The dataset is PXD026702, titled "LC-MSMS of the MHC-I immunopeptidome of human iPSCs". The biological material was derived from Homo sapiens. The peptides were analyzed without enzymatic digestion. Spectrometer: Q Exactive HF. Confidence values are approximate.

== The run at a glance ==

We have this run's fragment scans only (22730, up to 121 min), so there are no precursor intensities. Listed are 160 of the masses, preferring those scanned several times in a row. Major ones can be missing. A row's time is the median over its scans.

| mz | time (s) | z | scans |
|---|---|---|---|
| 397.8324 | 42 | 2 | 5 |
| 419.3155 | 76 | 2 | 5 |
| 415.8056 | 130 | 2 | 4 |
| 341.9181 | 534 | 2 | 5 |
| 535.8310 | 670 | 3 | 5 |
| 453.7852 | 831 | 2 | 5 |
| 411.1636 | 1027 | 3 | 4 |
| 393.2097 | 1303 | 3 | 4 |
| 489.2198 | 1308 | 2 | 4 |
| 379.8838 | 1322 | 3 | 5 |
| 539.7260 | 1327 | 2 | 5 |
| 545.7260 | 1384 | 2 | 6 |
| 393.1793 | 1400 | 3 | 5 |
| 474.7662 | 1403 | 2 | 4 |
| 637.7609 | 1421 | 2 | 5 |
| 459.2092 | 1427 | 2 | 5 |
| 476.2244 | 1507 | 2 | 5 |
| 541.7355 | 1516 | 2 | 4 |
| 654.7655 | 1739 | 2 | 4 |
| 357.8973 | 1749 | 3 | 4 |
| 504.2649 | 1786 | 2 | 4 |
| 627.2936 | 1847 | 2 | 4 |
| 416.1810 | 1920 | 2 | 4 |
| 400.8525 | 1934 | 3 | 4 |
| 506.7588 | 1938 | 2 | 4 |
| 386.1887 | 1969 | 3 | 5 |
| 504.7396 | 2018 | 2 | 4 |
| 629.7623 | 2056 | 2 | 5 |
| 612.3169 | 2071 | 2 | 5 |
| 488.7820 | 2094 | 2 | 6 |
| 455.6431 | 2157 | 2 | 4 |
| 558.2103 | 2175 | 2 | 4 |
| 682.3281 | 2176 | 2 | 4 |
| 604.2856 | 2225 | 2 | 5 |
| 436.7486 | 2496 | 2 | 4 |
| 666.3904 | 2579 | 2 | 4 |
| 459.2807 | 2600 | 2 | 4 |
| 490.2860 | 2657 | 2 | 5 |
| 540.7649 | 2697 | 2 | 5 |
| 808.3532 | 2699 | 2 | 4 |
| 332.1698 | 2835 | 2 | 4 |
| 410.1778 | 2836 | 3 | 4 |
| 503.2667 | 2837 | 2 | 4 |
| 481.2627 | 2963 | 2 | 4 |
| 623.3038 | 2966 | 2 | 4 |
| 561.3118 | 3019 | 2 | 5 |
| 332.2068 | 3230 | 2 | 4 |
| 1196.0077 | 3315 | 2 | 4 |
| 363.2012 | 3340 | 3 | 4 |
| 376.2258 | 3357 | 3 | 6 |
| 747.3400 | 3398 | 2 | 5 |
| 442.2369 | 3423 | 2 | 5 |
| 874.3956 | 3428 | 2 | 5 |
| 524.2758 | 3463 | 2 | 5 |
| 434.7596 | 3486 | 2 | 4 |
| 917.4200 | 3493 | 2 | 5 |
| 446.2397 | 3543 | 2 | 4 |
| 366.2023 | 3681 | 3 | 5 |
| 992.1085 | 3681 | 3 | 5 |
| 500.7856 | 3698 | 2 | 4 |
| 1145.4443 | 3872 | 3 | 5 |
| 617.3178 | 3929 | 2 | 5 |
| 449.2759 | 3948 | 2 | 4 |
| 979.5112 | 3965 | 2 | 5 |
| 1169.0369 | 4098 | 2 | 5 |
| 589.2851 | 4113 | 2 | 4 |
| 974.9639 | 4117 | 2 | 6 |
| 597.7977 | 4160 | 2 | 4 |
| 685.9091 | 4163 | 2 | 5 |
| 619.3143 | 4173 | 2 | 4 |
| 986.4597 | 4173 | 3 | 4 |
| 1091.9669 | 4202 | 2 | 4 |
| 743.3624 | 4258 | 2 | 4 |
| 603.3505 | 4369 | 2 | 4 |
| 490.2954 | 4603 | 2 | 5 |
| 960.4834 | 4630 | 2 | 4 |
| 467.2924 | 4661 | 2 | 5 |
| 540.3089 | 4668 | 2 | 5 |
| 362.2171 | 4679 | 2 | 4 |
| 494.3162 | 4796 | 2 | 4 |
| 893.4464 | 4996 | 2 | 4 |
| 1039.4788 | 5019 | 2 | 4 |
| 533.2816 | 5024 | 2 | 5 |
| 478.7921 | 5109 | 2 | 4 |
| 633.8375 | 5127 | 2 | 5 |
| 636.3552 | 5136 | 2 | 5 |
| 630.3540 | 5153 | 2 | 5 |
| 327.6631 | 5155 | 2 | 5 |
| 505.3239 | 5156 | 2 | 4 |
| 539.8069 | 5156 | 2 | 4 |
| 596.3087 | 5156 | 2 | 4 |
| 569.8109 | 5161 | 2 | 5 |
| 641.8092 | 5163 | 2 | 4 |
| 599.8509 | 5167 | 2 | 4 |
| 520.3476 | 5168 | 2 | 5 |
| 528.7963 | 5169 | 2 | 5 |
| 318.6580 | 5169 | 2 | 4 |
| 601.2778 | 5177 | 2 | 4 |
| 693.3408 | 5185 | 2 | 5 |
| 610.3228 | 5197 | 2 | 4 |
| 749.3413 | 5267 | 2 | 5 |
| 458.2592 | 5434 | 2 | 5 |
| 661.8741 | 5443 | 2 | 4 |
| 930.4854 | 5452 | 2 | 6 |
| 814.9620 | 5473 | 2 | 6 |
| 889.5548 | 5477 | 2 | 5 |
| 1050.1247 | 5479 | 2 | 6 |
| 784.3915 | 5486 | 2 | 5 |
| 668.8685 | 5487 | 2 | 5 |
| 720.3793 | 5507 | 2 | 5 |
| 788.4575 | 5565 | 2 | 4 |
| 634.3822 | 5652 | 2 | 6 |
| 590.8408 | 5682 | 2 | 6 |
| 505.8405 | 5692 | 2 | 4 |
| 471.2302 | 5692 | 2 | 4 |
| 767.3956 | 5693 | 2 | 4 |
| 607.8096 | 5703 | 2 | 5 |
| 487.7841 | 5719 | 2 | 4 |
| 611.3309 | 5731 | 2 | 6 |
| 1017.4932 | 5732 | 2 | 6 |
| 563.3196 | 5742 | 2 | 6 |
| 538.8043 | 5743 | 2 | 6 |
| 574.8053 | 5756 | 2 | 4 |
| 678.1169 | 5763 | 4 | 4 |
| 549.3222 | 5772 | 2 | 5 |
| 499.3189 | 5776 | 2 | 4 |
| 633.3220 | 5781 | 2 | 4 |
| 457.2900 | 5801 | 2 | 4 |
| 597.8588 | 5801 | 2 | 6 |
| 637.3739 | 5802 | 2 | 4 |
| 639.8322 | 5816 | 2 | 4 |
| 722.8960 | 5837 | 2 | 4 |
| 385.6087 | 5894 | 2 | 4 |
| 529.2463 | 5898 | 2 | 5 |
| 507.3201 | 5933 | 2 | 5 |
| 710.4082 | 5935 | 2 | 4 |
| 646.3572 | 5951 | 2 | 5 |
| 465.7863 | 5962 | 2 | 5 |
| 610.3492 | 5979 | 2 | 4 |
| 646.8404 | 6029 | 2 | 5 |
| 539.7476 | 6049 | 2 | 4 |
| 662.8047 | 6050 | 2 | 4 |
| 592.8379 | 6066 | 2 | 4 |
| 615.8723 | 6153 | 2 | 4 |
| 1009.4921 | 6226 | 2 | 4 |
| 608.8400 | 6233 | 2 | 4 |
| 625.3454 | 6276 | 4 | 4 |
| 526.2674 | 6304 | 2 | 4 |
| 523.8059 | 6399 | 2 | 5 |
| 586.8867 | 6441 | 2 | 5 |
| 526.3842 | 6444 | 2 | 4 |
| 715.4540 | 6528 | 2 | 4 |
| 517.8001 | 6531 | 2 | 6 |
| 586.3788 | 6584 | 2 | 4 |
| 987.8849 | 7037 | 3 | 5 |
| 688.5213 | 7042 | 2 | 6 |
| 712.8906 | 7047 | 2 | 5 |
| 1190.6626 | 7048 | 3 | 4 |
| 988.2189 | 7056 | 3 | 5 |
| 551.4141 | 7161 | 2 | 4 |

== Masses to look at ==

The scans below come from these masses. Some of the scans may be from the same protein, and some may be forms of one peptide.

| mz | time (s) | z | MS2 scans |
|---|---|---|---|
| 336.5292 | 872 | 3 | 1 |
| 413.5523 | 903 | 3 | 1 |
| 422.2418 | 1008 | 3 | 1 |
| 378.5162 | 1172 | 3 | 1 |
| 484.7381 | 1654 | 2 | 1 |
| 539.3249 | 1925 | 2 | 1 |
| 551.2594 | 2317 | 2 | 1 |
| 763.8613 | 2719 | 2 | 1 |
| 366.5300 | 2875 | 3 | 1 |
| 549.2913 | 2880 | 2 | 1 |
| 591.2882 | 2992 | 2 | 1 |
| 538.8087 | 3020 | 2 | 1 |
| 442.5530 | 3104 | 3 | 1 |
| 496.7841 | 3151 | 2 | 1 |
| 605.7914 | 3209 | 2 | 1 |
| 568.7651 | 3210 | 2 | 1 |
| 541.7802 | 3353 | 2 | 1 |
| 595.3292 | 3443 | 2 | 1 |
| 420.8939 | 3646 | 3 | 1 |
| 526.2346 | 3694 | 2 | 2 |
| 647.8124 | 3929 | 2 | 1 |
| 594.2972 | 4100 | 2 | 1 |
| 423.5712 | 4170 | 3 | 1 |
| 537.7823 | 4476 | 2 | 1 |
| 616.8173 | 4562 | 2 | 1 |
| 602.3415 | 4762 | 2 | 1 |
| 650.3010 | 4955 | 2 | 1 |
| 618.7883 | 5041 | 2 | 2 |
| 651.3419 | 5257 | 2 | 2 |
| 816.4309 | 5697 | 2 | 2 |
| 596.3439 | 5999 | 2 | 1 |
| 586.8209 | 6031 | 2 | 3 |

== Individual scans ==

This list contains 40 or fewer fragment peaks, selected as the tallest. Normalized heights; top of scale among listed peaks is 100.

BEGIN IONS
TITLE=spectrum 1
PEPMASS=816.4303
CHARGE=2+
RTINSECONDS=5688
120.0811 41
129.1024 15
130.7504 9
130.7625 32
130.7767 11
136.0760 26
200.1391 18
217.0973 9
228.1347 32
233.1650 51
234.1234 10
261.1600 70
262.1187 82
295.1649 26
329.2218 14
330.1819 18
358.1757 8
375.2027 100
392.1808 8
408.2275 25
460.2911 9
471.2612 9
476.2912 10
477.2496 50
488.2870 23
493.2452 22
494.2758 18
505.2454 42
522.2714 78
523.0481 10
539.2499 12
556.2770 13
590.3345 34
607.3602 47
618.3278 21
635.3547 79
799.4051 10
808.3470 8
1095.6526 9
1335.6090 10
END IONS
Peptide matches: unidentified

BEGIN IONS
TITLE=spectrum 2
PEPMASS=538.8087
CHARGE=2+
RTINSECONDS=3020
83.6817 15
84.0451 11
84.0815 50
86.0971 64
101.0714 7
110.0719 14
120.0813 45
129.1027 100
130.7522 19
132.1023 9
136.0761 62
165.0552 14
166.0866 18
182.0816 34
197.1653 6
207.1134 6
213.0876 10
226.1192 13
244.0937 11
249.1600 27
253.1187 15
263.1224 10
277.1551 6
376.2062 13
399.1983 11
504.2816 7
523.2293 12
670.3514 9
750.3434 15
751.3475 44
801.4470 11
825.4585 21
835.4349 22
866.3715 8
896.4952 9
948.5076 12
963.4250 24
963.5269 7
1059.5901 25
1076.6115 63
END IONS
Peptide matches: {"KLFDQANKL": 0.90, "KFLAENNKL": 0.10}
Peaks accounted for (top candidate):
ion	m/z
y1 +L	132.10
y7	835.43
y8 +L	948.51
b4	504.28
y6-H2O	670.35
precursor	1076.61
imm. Q-NH3	84.05
imm. K-NH3	84.08
imm. L/I	86.10
imm. Q	101.07
imm. F	120.08

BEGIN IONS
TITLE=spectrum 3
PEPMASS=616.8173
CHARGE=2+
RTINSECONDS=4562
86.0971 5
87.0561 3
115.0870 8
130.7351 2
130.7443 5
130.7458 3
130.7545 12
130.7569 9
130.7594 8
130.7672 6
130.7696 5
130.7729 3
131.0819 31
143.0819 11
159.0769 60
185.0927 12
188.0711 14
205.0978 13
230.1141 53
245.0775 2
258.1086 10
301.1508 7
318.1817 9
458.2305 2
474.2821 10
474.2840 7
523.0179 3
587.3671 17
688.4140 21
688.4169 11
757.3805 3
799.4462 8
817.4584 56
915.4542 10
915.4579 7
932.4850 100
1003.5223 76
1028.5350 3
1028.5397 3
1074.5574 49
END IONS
Peptide matches: {"SAAADETLRLW": 0.99}
Peaks accounted for:
ion	m/z
y1 +W	205.10
y2 +L	318.18
y3 +R	474.28
y4 +L	587.37
y5 +T	688.41
y6 +E	817.46
y7 +D	932.49
y8 +A	1003.52
y9 +A	1074.56
b2 +SA	159.08
b3 +A	230.11
b4 +A	301.15
b9	915.45
b9(2+)	458.23
b10 +L	1028.54
y6-H2O	799.45
y7-NH3	915.46
a2	131.08
AA-CO internal	115.09
AA internal	143.08
DE internal	245.08
AAD internal	258.11
imm. L/I	86.10

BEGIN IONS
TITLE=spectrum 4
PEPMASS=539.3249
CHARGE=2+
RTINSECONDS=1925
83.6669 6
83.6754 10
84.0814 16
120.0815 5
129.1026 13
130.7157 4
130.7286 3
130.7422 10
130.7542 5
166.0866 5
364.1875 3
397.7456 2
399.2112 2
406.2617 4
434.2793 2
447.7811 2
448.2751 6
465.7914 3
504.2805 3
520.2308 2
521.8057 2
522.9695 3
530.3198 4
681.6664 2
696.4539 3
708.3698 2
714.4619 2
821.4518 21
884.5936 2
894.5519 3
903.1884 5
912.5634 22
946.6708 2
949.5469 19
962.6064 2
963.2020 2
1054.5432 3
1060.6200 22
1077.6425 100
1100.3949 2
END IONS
Peptide matches: {"KKIRTSPTF": 0.99}
Peaks accounted for:
ion	m/z
y1 +F	166.09
y3 +PT	364.19
y6 +RTS	708.37
y7 +I	821.45
y8 +K	949.55
b6	714.46
b7(2+) +P	406.26
b8 +T	912.56
b6-H2O	696.45
b7-NH3(2+)	397.75
b8-H2O	894.55
b8-H2O(2+)	447.78
b8-NH3(2+)	448.28
precursor-H2O(2+)	530.32
precursor	1077.64
imm. K-NH3	84.08
imm. F	120.08

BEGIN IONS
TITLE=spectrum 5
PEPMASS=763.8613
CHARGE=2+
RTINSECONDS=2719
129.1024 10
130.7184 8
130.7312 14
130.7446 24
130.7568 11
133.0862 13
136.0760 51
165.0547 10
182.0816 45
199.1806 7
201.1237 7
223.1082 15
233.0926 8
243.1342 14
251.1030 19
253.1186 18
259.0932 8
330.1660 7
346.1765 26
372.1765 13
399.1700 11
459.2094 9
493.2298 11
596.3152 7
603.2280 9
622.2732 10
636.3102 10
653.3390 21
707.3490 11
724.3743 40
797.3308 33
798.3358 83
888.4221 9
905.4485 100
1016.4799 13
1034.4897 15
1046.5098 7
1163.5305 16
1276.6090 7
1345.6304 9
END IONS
Peptide matches: {"YSLEEPKQANGGAY": 0.99}
Peaks accounted for:
ion	m/z
y1 +Y	182.08
y2 +A	253.12
y9	905.45
y10 +E	1034.49
y11 +E	1163.53
y12 +L	1276.61
b2 +YS	251.10
b4 +LE	493.23
b5 +E	622.27
b9	1046.51
b13	1345.63
y9-NH3	888.42
y10-H2O	1016.48
b2-H2O	233.09
b3-H2O	346.18
a2	223.11
SL internal	201.12
LE internal	243.13
EE internal	259.09
SLE internal	330.17
LEE internal	372.18
SLEE internal	459.21
PKQANG internal	596.32
imm. Y	136.08

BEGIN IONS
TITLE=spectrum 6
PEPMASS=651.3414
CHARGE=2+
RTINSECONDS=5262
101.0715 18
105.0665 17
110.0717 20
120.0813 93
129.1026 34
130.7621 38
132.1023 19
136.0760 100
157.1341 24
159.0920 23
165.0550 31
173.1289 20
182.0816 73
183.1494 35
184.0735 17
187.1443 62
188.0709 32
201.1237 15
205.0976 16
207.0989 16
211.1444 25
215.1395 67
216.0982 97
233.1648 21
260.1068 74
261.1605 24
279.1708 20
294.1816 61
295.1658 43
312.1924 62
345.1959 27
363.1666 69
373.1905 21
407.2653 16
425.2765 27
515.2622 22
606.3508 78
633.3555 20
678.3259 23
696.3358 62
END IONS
Peptide matches: {"SQFIGYPITLY": 0.75, "SQFLGYPITLY": 0.25}
Peaks accounted for (top candidate):
ion	m/z
y1 +Y	182.08
y2 +L	295.17
y5 +PIT	606.35
b2 +SQ	216.10
b3 +F	363.17
b6 +IGY	696.34
b5-H2O	515.26
b6-H2O	678.33
PI-CO internal	183.15
IT-CO internal	187.14
PI internal	211.14
IT internal	215.14
FI-CO internal	233.16
FI internal	261.16
PIT-H2O internal	294.18
PIT internal	312.19
PITL internal	425.28
imm. Q	101.07
imm. F	120.08
imm. Y	136.08

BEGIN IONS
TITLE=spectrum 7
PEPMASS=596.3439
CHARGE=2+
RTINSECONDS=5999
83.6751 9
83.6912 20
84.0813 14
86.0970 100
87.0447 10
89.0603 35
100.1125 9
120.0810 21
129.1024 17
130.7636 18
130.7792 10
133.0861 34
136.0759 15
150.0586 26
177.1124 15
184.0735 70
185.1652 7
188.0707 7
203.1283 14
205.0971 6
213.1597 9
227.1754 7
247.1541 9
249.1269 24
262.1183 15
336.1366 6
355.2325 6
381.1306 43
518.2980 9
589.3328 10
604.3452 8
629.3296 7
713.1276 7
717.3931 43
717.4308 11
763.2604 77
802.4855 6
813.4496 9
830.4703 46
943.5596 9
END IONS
Peptide matches: {"(ac)-AKYLAQIIVM": 0.98}
Peaks accounted for:
ion	m/z
y1 +M	150.06
y2 +V	249.13
b4	518.30
b5 +A	589.33
b6 +Q	717.39
b7 +I	830.47
b8 +I	943.56
b7-NH3	813.45
a7	802.49
QII internal	355.23
imm. K-NH3	84.08
imm. L/I	86.10
imm. Y	136.08

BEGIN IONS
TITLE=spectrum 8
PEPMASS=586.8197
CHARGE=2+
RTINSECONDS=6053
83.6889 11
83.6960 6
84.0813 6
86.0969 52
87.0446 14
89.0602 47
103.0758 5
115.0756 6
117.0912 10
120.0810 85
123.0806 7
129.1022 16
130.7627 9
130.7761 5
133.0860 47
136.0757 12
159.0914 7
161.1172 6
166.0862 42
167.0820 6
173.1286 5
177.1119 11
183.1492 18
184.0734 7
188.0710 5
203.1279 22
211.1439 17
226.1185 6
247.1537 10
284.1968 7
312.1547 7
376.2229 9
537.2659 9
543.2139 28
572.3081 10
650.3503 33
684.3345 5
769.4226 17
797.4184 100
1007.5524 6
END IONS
Peptide matches: {"LPQPDVFPLF": 0.90}
Peaks accounted for:
ion	m/z
y1 +F	166.09
y3 +PL	376.22
b2 +LP	211.14
b6	650.35
b7 +F	797.42
b9 +PL	1007.55
a2	183.15
a7	769.42
PQ internal	226.12
PDV internal	312.15
PQPDV internal	537.27
PQPDVF internal	684.33
imm. L/I	86.10
imm. F	120.08

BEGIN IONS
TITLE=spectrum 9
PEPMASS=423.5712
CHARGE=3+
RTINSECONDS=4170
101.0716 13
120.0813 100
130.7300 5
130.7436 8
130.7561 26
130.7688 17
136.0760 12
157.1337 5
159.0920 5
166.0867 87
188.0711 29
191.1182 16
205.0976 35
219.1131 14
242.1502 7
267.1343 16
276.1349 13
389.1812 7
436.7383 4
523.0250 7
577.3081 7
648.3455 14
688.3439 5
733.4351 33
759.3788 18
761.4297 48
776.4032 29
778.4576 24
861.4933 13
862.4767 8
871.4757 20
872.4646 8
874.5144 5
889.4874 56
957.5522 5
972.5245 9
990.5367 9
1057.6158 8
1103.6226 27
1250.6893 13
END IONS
Peptide matches: {"RKYEAIQLTF": 0.99}
Peaks accounted for:
ion	m/z
y1 +F	166.09
y2 +T	267.13
b4	577.31
b5 +A	648.35
b6 +I	761.43
b7 +Q	889.49
b9 +LT	1103.62
b7-H2O	871.48
b7-NH3	872.46
b7-NH3(2+)	436.74
a6	733.44
a7	861.49
IQ internal	242.15
imm. Q	101.07
imm. F	120.08
imm. Y	136.08

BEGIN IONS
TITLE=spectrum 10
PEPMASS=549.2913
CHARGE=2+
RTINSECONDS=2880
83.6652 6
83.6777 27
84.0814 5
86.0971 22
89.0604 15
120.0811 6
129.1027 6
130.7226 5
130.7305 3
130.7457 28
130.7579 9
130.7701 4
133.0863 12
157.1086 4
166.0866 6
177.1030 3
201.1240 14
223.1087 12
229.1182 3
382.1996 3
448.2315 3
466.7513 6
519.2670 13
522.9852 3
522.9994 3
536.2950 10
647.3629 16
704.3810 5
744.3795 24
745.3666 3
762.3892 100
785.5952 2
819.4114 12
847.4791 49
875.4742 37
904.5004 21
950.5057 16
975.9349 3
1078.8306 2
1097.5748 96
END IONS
Peptide matches: {"RQYAKDIGF": 0.99}
Peaks accounted for:
ion	m/z
y1 +F	166.09
y2 +G	223.11
b3 +RQY	448.23
b4 +A	519.27
b5 +K	647.36
b6 +D	762.39
b7 +I	875.47
b8(2+) +G	466.75
b6-H2O	744.38
b6-NH3	745.37
a7	847.48
precursor	1097.57
imm. K-NH3	84.08
imm. L/I	86.10
imm. F	120.08

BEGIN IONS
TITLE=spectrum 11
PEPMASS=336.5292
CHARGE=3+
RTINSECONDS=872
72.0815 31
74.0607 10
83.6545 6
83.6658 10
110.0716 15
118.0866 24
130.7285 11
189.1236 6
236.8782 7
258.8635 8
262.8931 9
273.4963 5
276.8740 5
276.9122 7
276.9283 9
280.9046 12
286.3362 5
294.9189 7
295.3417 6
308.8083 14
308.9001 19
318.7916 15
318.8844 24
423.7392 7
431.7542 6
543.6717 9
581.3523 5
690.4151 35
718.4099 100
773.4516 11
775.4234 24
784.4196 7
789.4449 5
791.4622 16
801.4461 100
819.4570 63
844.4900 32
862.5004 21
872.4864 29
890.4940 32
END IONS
Peptide matches: {"RKAPQHTAV": 0.99}
Peaks accounted for:
ion	m/z
y1 +V	118.09
y2 +A	189.12
b5	581.35
b6 +H	718.41
b7 +T	819.46
b8 +A	890.49
b7-H2O	801.45
b8-H2O	872.49
a6	690.42
a7	791.46
a8	862.50
imm. V	72.08
imm. T	74.06
imm. H	110.07

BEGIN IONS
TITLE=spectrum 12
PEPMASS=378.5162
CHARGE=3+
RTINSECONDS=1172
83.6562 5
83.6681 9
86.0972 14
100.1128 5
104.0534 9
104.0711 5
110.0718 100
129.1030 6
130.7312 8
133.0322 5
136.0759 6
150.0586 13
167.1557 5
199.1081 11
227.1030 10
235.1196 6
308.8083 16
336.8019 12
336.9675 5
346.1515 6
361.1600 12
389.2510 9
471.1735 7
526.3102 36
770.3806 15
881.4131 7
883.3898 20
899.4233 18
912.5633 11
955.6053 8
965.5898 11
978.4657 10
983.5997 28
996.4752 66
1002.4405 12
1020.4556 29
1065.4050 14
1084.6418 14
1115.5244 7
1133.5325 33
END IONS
Peptide matches: {"HPEEDHRTI": 0.99}
Peaks accounted for:
ion	m/z
y3 +RTI	389.25
y4 +H	526.31
y6 +ED	770.38
y7 +E	899.42
y8 +P	996.48
b2 +HP	235.12
b8	1002.44
y7-H2O	881.41
y8-H2O	978.47
b3-H2O	346.15
b7-H2O	883.39
precursor	1133.53
PE-CO internal	199.11
PE internal	227.10
PEED internal	471.17
imm. L/I	86.10
imm. H	110.07

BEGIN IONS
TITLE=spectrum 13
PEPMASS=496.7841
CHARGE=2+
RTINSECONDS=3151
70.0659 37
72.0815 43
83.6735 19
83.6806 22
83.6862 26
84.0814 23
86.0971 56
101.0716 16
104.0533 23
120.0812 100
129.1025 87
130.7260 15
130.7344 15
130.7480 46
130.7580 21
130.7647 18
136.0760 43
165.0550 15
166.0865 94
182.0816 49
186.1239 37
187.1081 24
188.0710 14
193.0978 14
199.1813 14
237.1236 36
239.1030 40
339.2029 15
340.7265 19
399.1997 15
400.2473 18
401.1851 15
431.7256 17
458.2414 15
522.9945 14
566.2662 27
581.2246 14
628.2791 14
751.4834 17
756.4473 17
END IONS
Peptide matches: {"GKLKPTMAF": 0.99}
Peaks accounted for:
ion	m/z
y1 +F	166.09
y2 +A	237.12
y5 +PTM	566.27
b2 +GK	186.12
b7	756.45
PTMA internal	401.19
KPTM internal	458.24
imm. P	70.07
imm. K-NH3	84.08
imm. L/I	86.10
imm. M	104.05
imm. F	120.08

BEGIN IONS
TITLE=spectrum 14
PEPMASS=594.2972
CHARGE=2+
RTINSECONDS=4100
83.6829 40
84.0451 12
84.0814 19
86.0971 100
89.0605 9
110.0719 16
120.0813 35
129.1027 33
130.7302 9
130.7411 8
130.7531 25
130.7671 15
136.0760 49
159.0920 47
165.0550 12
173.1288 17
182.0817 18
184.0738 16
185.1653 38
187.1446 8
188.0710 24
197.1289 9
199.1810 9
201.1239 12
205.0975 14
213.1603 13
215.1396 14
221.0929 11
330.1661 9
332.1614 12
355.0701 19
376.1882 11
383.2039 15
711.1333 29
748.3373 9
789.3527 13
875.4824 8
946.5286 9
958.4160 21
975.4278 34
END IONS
Peptide matches: {"VLWDQYHNL": 0.90}
Peaks accounted for:
ion	m/z
y3 +HNL	383.20
y6 +DQY	789.35
y7 +W	975.43
b2 +VL	213.16
y7-NH3	958.42
a2	185.17
imm. Q-NH3	84.05
imm. L/I	86.10
imm. H	110.07
imm. Y	136.08
imm. W	159.09

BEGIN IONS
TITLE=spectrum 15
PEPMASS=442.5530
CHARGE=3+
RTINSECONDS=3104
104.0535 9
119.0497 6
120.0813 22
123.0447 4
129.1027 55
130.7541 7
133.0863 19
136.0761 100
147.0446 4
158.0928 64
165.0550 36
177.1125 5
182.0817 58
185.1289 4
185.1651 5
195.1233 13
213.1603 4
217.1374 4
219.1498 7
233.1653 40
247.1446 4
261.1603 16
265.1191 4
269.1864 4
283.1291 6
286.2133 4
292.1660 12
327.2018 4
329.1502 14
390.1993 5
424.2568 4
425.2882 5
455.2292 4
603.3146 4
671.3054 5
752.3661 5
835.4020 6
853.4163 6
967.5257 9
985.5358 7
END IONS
Peptide matches: {"YKYTDKIMTY": 0.99}
Peaks accounted for:
ion	m/z
y1 +Y	182.08
y2 +T	283.13
b2 +YK	292.17
b3 +Y	455.23
b5 +TD	671.31
y2-H2O	265.12
y6-H2O	752.37
y7-H2O	853.42
imm. M	104.05
imm. Y	136.08

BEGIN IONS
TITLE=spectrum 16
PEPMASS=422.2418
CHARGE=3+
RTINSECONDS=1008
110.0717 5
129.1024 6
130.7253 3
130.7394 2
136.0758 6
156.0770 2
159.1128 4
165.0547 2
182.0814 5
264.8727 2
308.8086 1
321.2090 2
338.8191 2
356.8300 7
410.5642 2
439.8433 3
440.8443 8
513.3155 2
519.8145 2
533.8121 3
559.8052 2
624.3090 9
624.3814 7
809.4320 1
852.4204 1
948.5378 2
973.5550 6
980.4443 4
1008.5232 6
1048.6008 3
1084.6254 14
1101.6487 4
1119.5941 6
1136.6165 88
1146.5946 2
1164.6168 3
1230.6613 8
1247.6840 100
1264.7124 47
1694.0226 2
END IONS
Peptide matches: {"KKRLDGRQTY": 0.99}
Peaks accounted for:
ion	m/z
y1 +Y	182.08
y5	624.31
y7 +LD	852.42
y8 +R	1008.52
y9 +K	1136.62
b2(2+) +KK	129.10
b5(2+) +RLD	321.21
y9-NH3	1119.59
y9-H2O(2+)	559.81
b5-NH3	624.38
b9-NH3(2+)	533.81
precursor	1264.71
KRLD internal	513.32
imm. Y	136.08

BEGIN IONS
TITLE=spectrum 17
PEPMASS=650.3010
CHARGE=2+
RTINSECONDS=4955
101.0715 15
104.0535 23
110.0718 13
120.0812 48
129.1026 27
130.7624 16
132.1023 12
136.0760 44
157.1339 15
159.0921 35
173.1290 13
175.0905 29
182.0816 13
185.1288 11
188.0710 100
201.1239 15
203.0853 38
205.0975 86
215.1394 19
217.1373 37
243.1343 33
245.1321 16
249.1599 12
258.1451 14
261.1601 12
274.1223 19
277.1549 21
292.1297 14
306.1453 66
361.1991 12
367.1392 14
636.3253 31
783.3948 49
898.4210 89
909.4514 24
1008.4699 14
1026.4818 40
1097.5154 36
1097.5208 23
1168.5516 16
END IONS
Peptide matches: {"MAAQDFFQRW": 0.99}
Peaks accounted for:
ion	m/z
y1 +W	205.10
y2 +R	361.20
y4 +FQ	636.33
y5 +F	783.39
y6 +D	898.42
y7 +Q	1026.48
y8 +A	1097.52
y9 +A	1168.55
b2 +MA	203.09
b3 +A	274.12
y7-H2O	1008.47
a2	175.09
imm. Q	101.07
imm. M	104.05
imm. F	120.08
imm. W	159.09

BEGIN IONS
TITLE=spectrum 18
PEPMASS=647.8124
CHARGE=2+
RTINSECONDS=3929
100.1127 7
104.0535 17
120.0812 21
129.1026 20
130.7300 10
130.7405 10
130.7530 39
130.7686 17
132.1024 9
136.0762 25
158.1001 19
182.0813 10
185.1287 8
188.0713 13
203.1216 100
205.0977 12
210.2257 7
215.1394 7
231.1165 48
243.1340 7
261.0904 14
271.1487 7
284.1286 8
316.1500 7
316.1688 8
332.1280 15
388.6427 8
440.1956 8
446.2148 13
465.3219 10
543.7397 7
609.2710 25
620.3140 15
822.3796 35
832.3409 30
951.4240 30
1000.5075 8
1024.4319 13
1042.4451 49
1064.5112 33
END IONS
Peptide matches: {"MVLENVKEM(ox)W": 0.99}
Peaks accounted for:
ion	m/z
y1 +W	205.10
y4 +KEM(ox)	609.27
y6 +NV	822.38
y7 +E	951.42
y8 +L	1064.51
b2 +MV	231.12
y8-CH4SO	1000.51
a2	203.12
LE-CO internal	215.14
LE internal	243.13
imm. M	104.05

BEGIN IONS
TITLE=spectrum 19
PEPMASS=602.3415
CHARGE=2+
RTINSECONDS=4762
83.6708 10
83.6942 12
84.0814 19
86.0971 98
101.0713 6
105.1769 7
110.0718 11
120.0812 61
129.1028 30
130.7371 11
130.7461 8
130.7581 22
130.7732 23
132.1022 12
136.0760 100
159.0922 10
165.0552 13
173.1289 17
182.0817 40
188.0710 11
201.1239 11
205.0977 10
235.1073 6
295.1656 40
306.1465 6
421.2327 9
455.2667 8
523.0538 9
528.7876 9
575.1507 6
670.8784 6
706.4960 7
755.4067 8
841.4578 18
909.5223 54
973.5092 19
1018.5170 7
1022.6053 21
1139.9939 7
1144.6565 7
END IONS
Peptide matches: {"KKSFLFSALY": 0.60}
Peaks accounted for:
ion	m/z
y1 +Y	182.08
y2 +L	295.17
b8	909.52
b8(2+)	455.27
b9 +L	1022.61
SF internal	235.11
FSA internal	306.15
imm. K-NH3	84.08
imm. L/I	86.10
imm. F	120.08
imm. Y	136.08

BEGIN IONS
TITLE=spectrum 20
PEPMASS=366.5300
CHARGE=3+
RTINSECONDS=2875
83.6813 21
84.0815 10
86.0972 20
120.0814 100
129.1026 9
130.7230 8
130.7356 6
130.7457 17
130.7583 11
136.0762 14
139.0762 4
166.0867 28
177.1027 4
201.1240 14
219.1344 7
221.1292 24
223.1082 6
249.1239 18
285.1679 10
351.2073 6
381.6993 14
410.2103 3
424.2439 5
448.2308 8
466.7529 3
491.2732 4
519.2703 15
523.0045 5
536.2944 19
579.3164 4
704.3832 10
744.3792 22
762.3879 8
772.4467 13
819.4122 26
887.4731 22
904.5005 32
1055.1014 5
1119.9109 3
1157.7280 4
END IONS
Same neutral mass as scan 10, in a different charge state and at about the same time. Shared peaks include that scan's b3, b4, b6, b8(2+), y1 and y2.
Peptide matches: {"RQYAKDIGF": 0.99}
Peaks accounted for:
ion	m/z
y1 +F	166.09
y2 +G	223.11
y5 +KDI	579.32
b2 +RQ	285.17
b3 +Y	448.23
b4 +A	519.27
b6 +KD	762.39
b6(2+)	381.70
b8(2+) +IG	466.75
b6-H2O	744.38
a4	491.27
imm. K-NH3	84.08
imm. L/I	86.10
imm. F	120.08
imm. Y	136.08

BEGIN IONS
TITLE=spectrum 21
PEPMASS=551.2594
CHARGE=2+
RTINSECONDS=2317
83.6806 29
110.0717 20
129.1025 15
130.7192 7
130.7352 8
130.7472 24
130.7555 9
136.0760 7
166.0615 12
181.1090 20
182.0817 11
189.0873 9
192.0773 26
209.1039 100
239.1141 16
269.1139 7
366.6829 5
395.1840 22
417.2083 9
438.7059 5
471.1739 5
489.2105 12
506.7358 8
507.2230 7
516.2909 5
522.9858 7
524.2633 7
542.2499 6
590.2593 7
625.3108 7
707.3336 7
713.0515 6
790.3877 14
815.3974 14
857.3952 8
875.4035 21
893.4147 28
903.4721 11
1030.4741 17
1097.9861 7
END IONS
Peptide matches: {"AHWVTHTSY": 0.99}
Peaks accounted for:
ion	m/z
y1 +Y	182.08
y2 +S	269.11
y4 +HT	507.22
y6 +VT	707.33
y7 +W	893.41
y8 +H	1030.47
b2 +AH	209.10
b3 +W	395.18
b6(2+) +VTH	366.68
b7(2+) +T	417.21
y4-H2O	489.21
y5-H2O	590.26
y7-H2O	875.40
y8-H2O(2+)	506.74
b7-H2O	815.40
a2	181.11
precursor-H2O(2+)	542.25
TS internal	189.09
TH internal	239.11
HWVT internal	524.26
imm. H	110.07
imm. Y	136.08

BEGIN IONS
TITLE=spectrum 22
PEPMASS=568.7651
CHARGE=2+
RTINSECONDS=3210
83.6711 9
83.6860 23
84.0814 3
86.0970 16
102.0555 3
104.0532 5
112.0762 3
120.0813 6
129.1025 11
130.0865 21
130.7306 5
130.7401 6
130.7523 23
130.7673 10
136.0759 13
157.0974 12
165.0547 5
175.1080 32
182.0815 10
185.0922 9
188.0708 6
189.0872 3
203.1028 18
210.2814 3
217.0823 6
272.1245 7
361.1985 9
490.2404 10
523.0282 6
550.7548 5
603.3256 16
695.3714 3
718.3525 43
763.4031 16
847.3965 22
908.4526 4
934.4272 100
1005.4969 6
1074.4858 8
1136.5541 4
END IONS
Peptide matches: {"TTSEDIERW": 0.99}
Peaks accounted for:
ion	m/z
y2 +RW	361.20
y3 +E	490.24
y4 +I	603.33
y5 +D	718.35
y6 +E	847.40
y7 +S	934.43
b2 +TT	203.10
b2-H2O	185.09
b3-H2O	272.12
a2	175.11
TS internal	189.09
SE internal	217.08
imm. L/I	86.10
imm. E	102.06

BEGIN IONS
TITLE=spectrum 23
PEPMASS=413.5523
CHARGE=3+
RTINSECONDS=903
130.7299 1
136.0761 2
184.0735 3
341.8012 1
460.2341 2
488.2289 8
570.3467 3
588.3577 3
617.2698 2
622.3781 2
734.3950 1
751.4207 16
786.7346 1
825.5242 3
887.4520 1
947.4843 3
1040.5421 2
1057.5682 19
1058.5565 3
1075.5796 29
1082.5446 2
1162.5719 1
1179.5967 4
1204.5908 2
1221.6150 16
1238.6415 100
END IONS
Peptide matches: {"RMAEERRKY": 0.99}
Peaks accounted for:
ion	m/z
y4	622.38
y5 +E	751.42
y8 +MAE	1082.54
b4	488.23
b5 +E	617.27
b8 +RRK	1057.57
y5-NH3	734.40
b8-NH3	1040.54
a4	460.23
precursor	1238.64
ERRK internal	570.35
imm. Y	136.08

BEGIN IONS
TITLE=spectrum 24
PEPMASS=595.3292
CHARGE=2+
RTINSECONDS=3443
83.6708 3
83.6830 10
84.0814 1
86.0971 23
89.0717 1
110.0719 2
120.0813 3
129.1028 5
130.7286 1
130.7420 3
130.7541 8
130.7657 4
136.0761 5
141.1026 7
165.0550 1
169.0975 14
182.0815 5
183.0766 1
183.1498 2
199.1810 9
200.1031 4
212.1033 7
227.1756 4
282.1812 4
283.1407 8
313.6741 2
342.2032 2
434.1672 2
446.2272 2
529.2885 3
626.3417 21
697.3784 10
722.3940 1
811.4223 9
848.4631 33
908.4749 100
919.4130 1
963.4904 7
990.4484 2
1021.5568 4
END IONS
Peptide matches: {"APIPNAPPARW": 0.99}
Peaks accounted for:
ion	m/z
y4	529.29
y5 +P	626.34
y5(2+)	313.67
y6 +A	697.38
y7 +N	811.42
y8 +P	908.47
y9 +I	1021.56
b2 +AP	169.10
b3 +I	282.18
y8-NH3(2+)	446.23
a2	141.10
PN internal	212.10
PNA internal	283.14
imm. L/I	86.10

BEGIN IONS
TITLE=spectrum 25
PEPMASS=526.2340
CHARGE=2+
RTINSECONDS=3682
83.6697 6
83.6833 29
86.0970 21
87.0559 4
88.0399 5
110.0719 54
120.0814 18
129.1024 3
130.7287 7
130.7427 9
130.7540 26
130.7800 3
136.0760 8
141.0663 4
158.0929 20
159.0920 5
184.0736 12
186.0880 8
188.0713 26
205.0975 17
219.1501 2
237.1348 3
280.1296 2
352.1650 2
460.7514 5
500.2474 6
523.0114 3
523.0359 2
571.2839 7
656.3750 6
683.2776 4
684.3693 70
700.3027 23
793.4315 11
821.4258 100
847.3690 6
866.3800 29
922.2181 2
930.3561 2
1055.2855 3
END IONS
Peptide matches: {"NAGDRADFW": 0.90}
Peaks accounted for:
ion	m/z
y1 +W	205.10
y2 +F	352.17
y7	866.38
b2 +NA	186.09
b7	700.30
b8 +F	847.37
b7-NH3	683.28
a1	87.06
a2	158.09
imm. D	88.04
imm. F	120.08
imm. W	159.09

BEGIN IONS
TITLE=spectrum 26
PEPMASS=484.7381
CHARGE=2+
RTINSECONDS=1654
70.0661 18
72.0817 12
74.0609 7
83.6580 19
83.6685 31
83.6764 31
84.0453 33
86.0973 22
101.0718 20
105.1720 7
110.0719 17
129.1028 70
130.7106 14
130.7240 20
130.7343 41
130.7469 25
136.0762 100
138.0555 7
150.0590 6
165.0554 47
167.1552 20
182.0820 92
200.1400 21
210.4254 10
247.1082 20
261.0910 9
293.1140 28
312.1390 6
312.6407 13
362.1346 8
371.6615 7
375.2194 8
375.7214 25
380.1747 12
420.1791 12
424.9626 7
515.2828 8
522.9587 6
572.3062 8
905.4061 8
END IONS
Peptide matches: {"AKISDGSQY": 0.99}
Peaks accounted for:
ion	m/z
y1 +Y	182.08
b2 +AK	200.14
b5 +ISD	515.28
b6 +G	572.31
y2-NH3	293.11
imm. Q-NH3	84.05
imm. L/I	86.10
imm. Q	101.07
imm. Y	136.08

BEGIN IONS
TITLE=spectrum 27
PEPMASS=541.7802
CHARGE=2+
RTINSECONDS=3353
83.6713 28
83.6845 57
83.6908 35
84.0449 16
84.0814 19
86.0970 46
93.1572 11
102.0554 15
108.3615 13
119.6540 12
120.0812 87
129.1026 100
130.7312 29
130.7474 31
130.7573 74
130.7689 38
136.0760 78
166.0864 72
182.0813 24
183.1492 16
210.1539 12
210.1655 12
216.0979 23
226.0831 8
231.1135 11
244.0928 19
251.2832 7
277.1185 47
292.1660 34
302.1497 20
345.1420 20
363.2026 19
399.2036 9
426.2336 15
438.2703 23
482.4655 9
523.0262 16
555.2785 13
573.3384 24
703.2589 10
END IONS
Peptide matches: {"YKAPITNEF": 0.99}
Peaks accounted for:
ion	m/z
y1 +F	166.09
b2 +YK	292.17
b3 +A	363.20
b5 +PI	573.34
y2-H2O	277.12
TNE internal	345.14
PITN internal	426.23
PITNE internal	555.28
imm. E-H2O	84.04
imm. K-NH3	84.08
imm. L/I	86.10
imm. E	102.06
imm. F	120.08
imm. Y	136.08

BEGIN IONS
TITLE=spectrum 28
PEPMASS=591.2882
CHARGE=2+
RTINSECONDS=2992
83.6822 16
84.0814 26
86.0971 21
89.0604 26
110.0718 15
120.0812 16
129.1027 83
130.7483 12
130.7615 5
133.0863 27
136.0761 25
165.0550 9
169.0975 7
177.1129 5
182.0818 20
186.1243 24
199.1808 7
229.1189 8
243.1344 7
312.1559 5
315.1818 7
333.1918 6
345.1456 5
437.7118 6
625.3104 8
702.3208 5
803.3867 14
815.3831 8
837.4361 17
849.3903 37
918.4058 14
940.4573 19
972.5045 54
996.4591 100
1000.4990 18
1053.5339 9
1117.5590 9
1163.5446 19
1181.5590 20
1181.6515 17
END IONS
Peptide matches: {"GKFFRSNYY": 0.99}
Peaks accounted for:
ion	m/z
y1 +Y	182.08
y2 +Y	345.15
y5 +RSN	702.32
y6 +F	849.39
y7 +F	996.46
b2 +GK	186.12
b3 +F	333.19
b7	837.44
b8 +Y	1000.50
b2-NH3	169.10
b3-H2O	315.18
a8	972.50
imm. K-NH3	84.08
imm. F	120.08
imm. Y	136.08

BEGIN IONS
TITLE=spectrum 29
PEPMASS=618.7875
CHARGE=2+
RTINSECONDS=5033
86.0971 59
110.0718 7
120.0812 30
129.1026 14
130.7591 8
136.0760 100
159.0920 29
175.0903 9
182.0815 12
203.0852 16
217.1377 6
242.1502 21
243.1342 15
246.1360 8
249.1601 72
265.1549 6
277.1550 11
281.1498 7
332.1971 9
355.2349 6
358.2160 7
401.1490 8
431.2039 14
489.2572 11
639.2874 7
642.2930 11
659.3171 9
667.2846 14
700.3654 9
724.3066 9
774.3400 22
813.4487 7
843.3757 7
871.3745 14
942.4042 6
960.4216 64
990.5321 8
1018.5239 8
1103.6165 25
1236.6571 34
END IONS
Peptide matches: {"YLWDLDHGFA": 0.90}
Peaks accounted for:
ion	m/z
y4	431.20
y6 +LD	659.32
y7 +D	774.34
y8 +W	960.42
b2 +YL	277.16
y8-H2O	942.40
a2	249.16
imm. L/I	86.10
imm. H	110.07
imm. F	120.08
imm. Y	136.08
imm. W	159.09

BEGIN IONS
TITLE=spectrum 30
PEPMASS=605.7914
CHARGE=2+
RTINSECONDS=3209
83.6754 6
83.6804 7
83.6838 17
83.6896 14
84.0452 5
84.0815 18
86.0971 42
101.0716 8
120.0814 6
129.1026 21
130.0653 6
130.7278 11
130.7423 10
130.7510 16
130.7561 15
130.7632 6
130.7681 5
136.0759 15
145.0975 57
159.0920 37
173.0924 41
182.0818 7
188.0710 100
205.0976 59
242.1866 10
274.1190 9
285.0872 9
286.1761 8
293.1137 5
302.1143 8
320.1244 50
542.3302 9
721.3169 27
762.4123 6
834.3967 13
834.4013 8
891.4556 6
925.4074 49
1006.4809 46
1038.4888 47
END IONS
Peptide matches: {"TAIKQGYEDW": 0.99}
Peaks accounted for:
ion	m/z
y1 +W	205.10
y2 +D	320.12
y7	925.41
y8 +I	1038.49
b2 +TA	173.09
b3 +I	286.18
b5 +KQ	542.33
b7 +GY	762.41
b8 +E	891.46
b9 +D	1006.48
y2-H2O	302.11
a2	145.10
IK internal	242.19
YE internal	293.11
imm. E-H2O	84.05
imm. K-NH3	84.08
imm. L/I	86.10
imm. Q	101.07
imm. Y	136.08
imm. W	159.09

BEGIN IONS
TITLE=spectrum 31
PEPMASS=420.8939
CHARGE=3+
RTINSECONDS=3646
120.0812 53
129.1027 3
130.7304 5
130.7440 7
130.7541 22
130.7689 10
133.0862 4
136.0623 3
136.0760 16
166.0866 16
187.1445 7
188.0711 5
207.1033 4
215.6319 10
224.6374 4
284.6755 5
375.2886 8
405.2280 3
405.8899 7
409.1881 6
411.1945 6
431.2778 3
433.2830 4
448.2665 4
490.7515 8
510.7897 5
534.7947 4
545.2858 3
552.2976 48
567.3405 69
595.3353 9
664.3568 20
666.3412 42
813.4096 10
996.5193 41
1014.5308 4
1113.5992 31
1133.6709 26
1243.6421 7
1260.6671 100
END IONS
Peptide matches: {"RKYFNMRVF": 0.99}
Peaks accounted for:
ion	m/z
y1 +F	166.09
y4 +MRV	552.30
y5 +N	666.34
y6 +F	813.41
b3 +RKY	448.27
b3(2+)	224.64
b4 +F	595.34
b7 +NMR	996.52
b3-H2O(2+)	215.63
a4	567.34
precursor	1260.67
imm. F	120.08
imm. Y	136.08

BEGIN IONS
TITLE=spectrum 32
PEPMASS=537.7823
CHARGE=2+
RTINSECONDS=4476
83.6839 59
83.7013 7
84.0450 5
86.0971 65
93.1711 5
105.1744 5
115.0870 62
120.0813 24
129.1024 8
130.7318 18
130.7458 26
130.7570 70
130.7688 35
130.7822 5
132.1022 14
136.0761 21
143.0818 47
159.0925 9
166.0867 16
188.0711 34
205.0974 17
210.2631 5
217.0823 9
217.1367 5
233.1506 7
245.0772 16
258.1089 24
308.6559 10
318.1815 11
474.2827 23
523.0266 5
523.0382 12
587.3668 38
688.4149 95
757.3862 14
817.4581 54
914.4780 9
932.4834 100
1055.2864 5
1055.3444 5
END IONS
Compared with scan 3, the neutral mass is about 158.07 Da lighter. Recurring here: scan 3's y1, y2, y3, y4, y5, y6 and y7. Moved by the same mass: that scan's b4 to 143.08 (b2 here), b9 to 757.39 (b7 here).
Peptide matches: {"AADETLRLW": 0.99}
Peaks accounted for:
ion	m/z
y1 +W	205.10
y2 +L	318.18
y3 +R	474.28
y4 +L	587.37
y5 +T	688.41
y6 +E	817.46
y7 +D	932.48
b2 +AA	143.08
b3 +D	258.11
b7	757.39
y7-H2O	914.48
a2	115.09
DE-CO internal	217.08
DE internal	245.08
imm. E-H2O	84.05
imm. L/I	86.10
imm. W	159.09

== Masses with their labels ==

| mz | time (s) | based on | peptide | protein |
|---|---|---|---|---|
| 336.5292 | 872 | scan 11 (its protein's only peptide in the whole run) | RKAPQHTAV | PSMD3 (rests on one peptide) |
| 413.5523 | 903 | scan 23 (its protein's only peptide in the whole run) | RMAEERRKY | MFAP1 (rests on one peptide) |
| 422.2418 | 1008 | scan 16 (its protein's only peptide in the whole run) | KKRLDGRQTY | EXOSC9 (rests on one peptide) |
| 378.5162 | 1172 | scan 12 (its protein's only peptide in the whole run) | HPEEDHRTI | PRAG1 (rests on one peptide) |
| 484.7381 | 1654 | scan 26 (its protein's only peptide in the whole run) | AKISDGSQY | CPNE9 (rests on one peptide) |
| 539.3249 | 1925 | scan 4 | KKIRTSPTF | RPL23A |
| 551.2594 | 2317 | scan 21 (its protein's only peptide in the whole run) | AHWVTHTSY | RTF2 (rests on one peptide) |
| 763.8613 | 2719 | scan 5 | YSLEEPKQANGGAY | SDC1 |
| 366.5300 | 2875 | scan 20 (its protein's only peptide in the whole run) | RQYAKDIGF | RPS29 (rests on one peptide) |
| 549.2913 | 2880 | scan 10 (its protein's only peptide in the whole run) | RQYAKDIGF | RPS29 (rests on one peptide) |
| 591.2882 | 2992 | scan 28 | GKFFRSNYY | ZNF217 |
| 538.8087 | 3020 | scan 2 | KLFDQANKL | TJP2 |
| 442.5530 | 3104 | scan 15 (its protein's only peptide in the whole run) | YKYTDKIMTY | NT5C2 (rests on one peptide) |
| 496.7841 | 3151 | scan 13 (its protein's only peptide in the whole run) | GKLKPTMAF | HSDL2 (rests on one peptide) |
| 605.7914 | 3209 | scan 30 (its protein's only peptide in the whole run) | TAIKQGYEDW | ATP11A (or a close relative) (rests on one peptide) |
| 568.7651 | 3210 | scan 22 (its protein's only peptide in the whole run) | TTSEDIERW | TELO2 (rests on one peptide) |
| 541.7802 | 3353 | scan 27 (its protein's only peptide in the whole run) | YKAPITNEF | AMMECR1 (rests on one peptide) |
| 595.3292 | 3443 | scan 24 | APIPNAPPARW | CDC20 |
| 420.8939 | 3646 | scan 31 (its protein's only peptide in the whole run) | RKYFNMRVF | SLC16A2 (rests on one peptide) |
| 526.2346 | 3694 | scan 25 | NAGDRADFW | TJP2 |
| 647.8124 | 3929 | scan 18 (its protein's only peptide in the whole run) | MVLENVKEM(ox)W | SNRPD2 (rests on one peptide) |
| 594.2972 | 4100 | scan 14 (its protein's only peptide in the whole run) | VLWDQYHNL | MBTPS1 (rests on one peptide) |
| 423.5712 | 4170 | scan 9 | RKYEAIQLTF | SMC3 |
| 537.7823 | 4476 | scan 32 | AADETLRLW | CDC20 |
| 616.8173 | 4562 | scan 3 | SAAADETLRLW | CDC20 |
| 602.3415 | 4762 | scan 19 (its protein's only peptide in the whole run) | KKSFLFSALY (uncertain) | ELOVL6, if the peptide is right (rests on one peptide) |
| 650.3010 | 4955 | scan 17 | MAAQDFFQRW | AP2A1 |
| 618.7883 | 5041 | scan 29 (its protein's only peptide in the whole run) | YLWDLDHGFA | CAPZB (rests on one peptide) |
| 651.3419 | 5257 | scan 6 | SQFIGYPITLY (I or L uncertain) | HSP90AB1 (or a close relative) |
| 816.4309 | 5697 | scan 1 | unlabelled | - |
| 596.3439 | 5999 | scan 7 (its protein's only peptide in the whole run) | (ac)-AKYLAQIIVM | PAM16 (rests on one peptide) |
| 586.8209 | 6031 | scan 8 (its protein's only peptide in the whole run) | LPQPDVFPLF | AATF (rests on one peptide) |

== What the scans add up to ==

- Scans 2 and 25: 2 peptides of Tight junction protein 2 (TJP2, Q9UDY2). These scans cover residues 678-686 and 838-846 of its 1190 residues.
- Scans 3, 24 and 32: 3 peptides of Cell division cycle protein 20 homolog (CDC20, Q12834). These scans cover residues 18-28 and 460-470 of its 499 residues.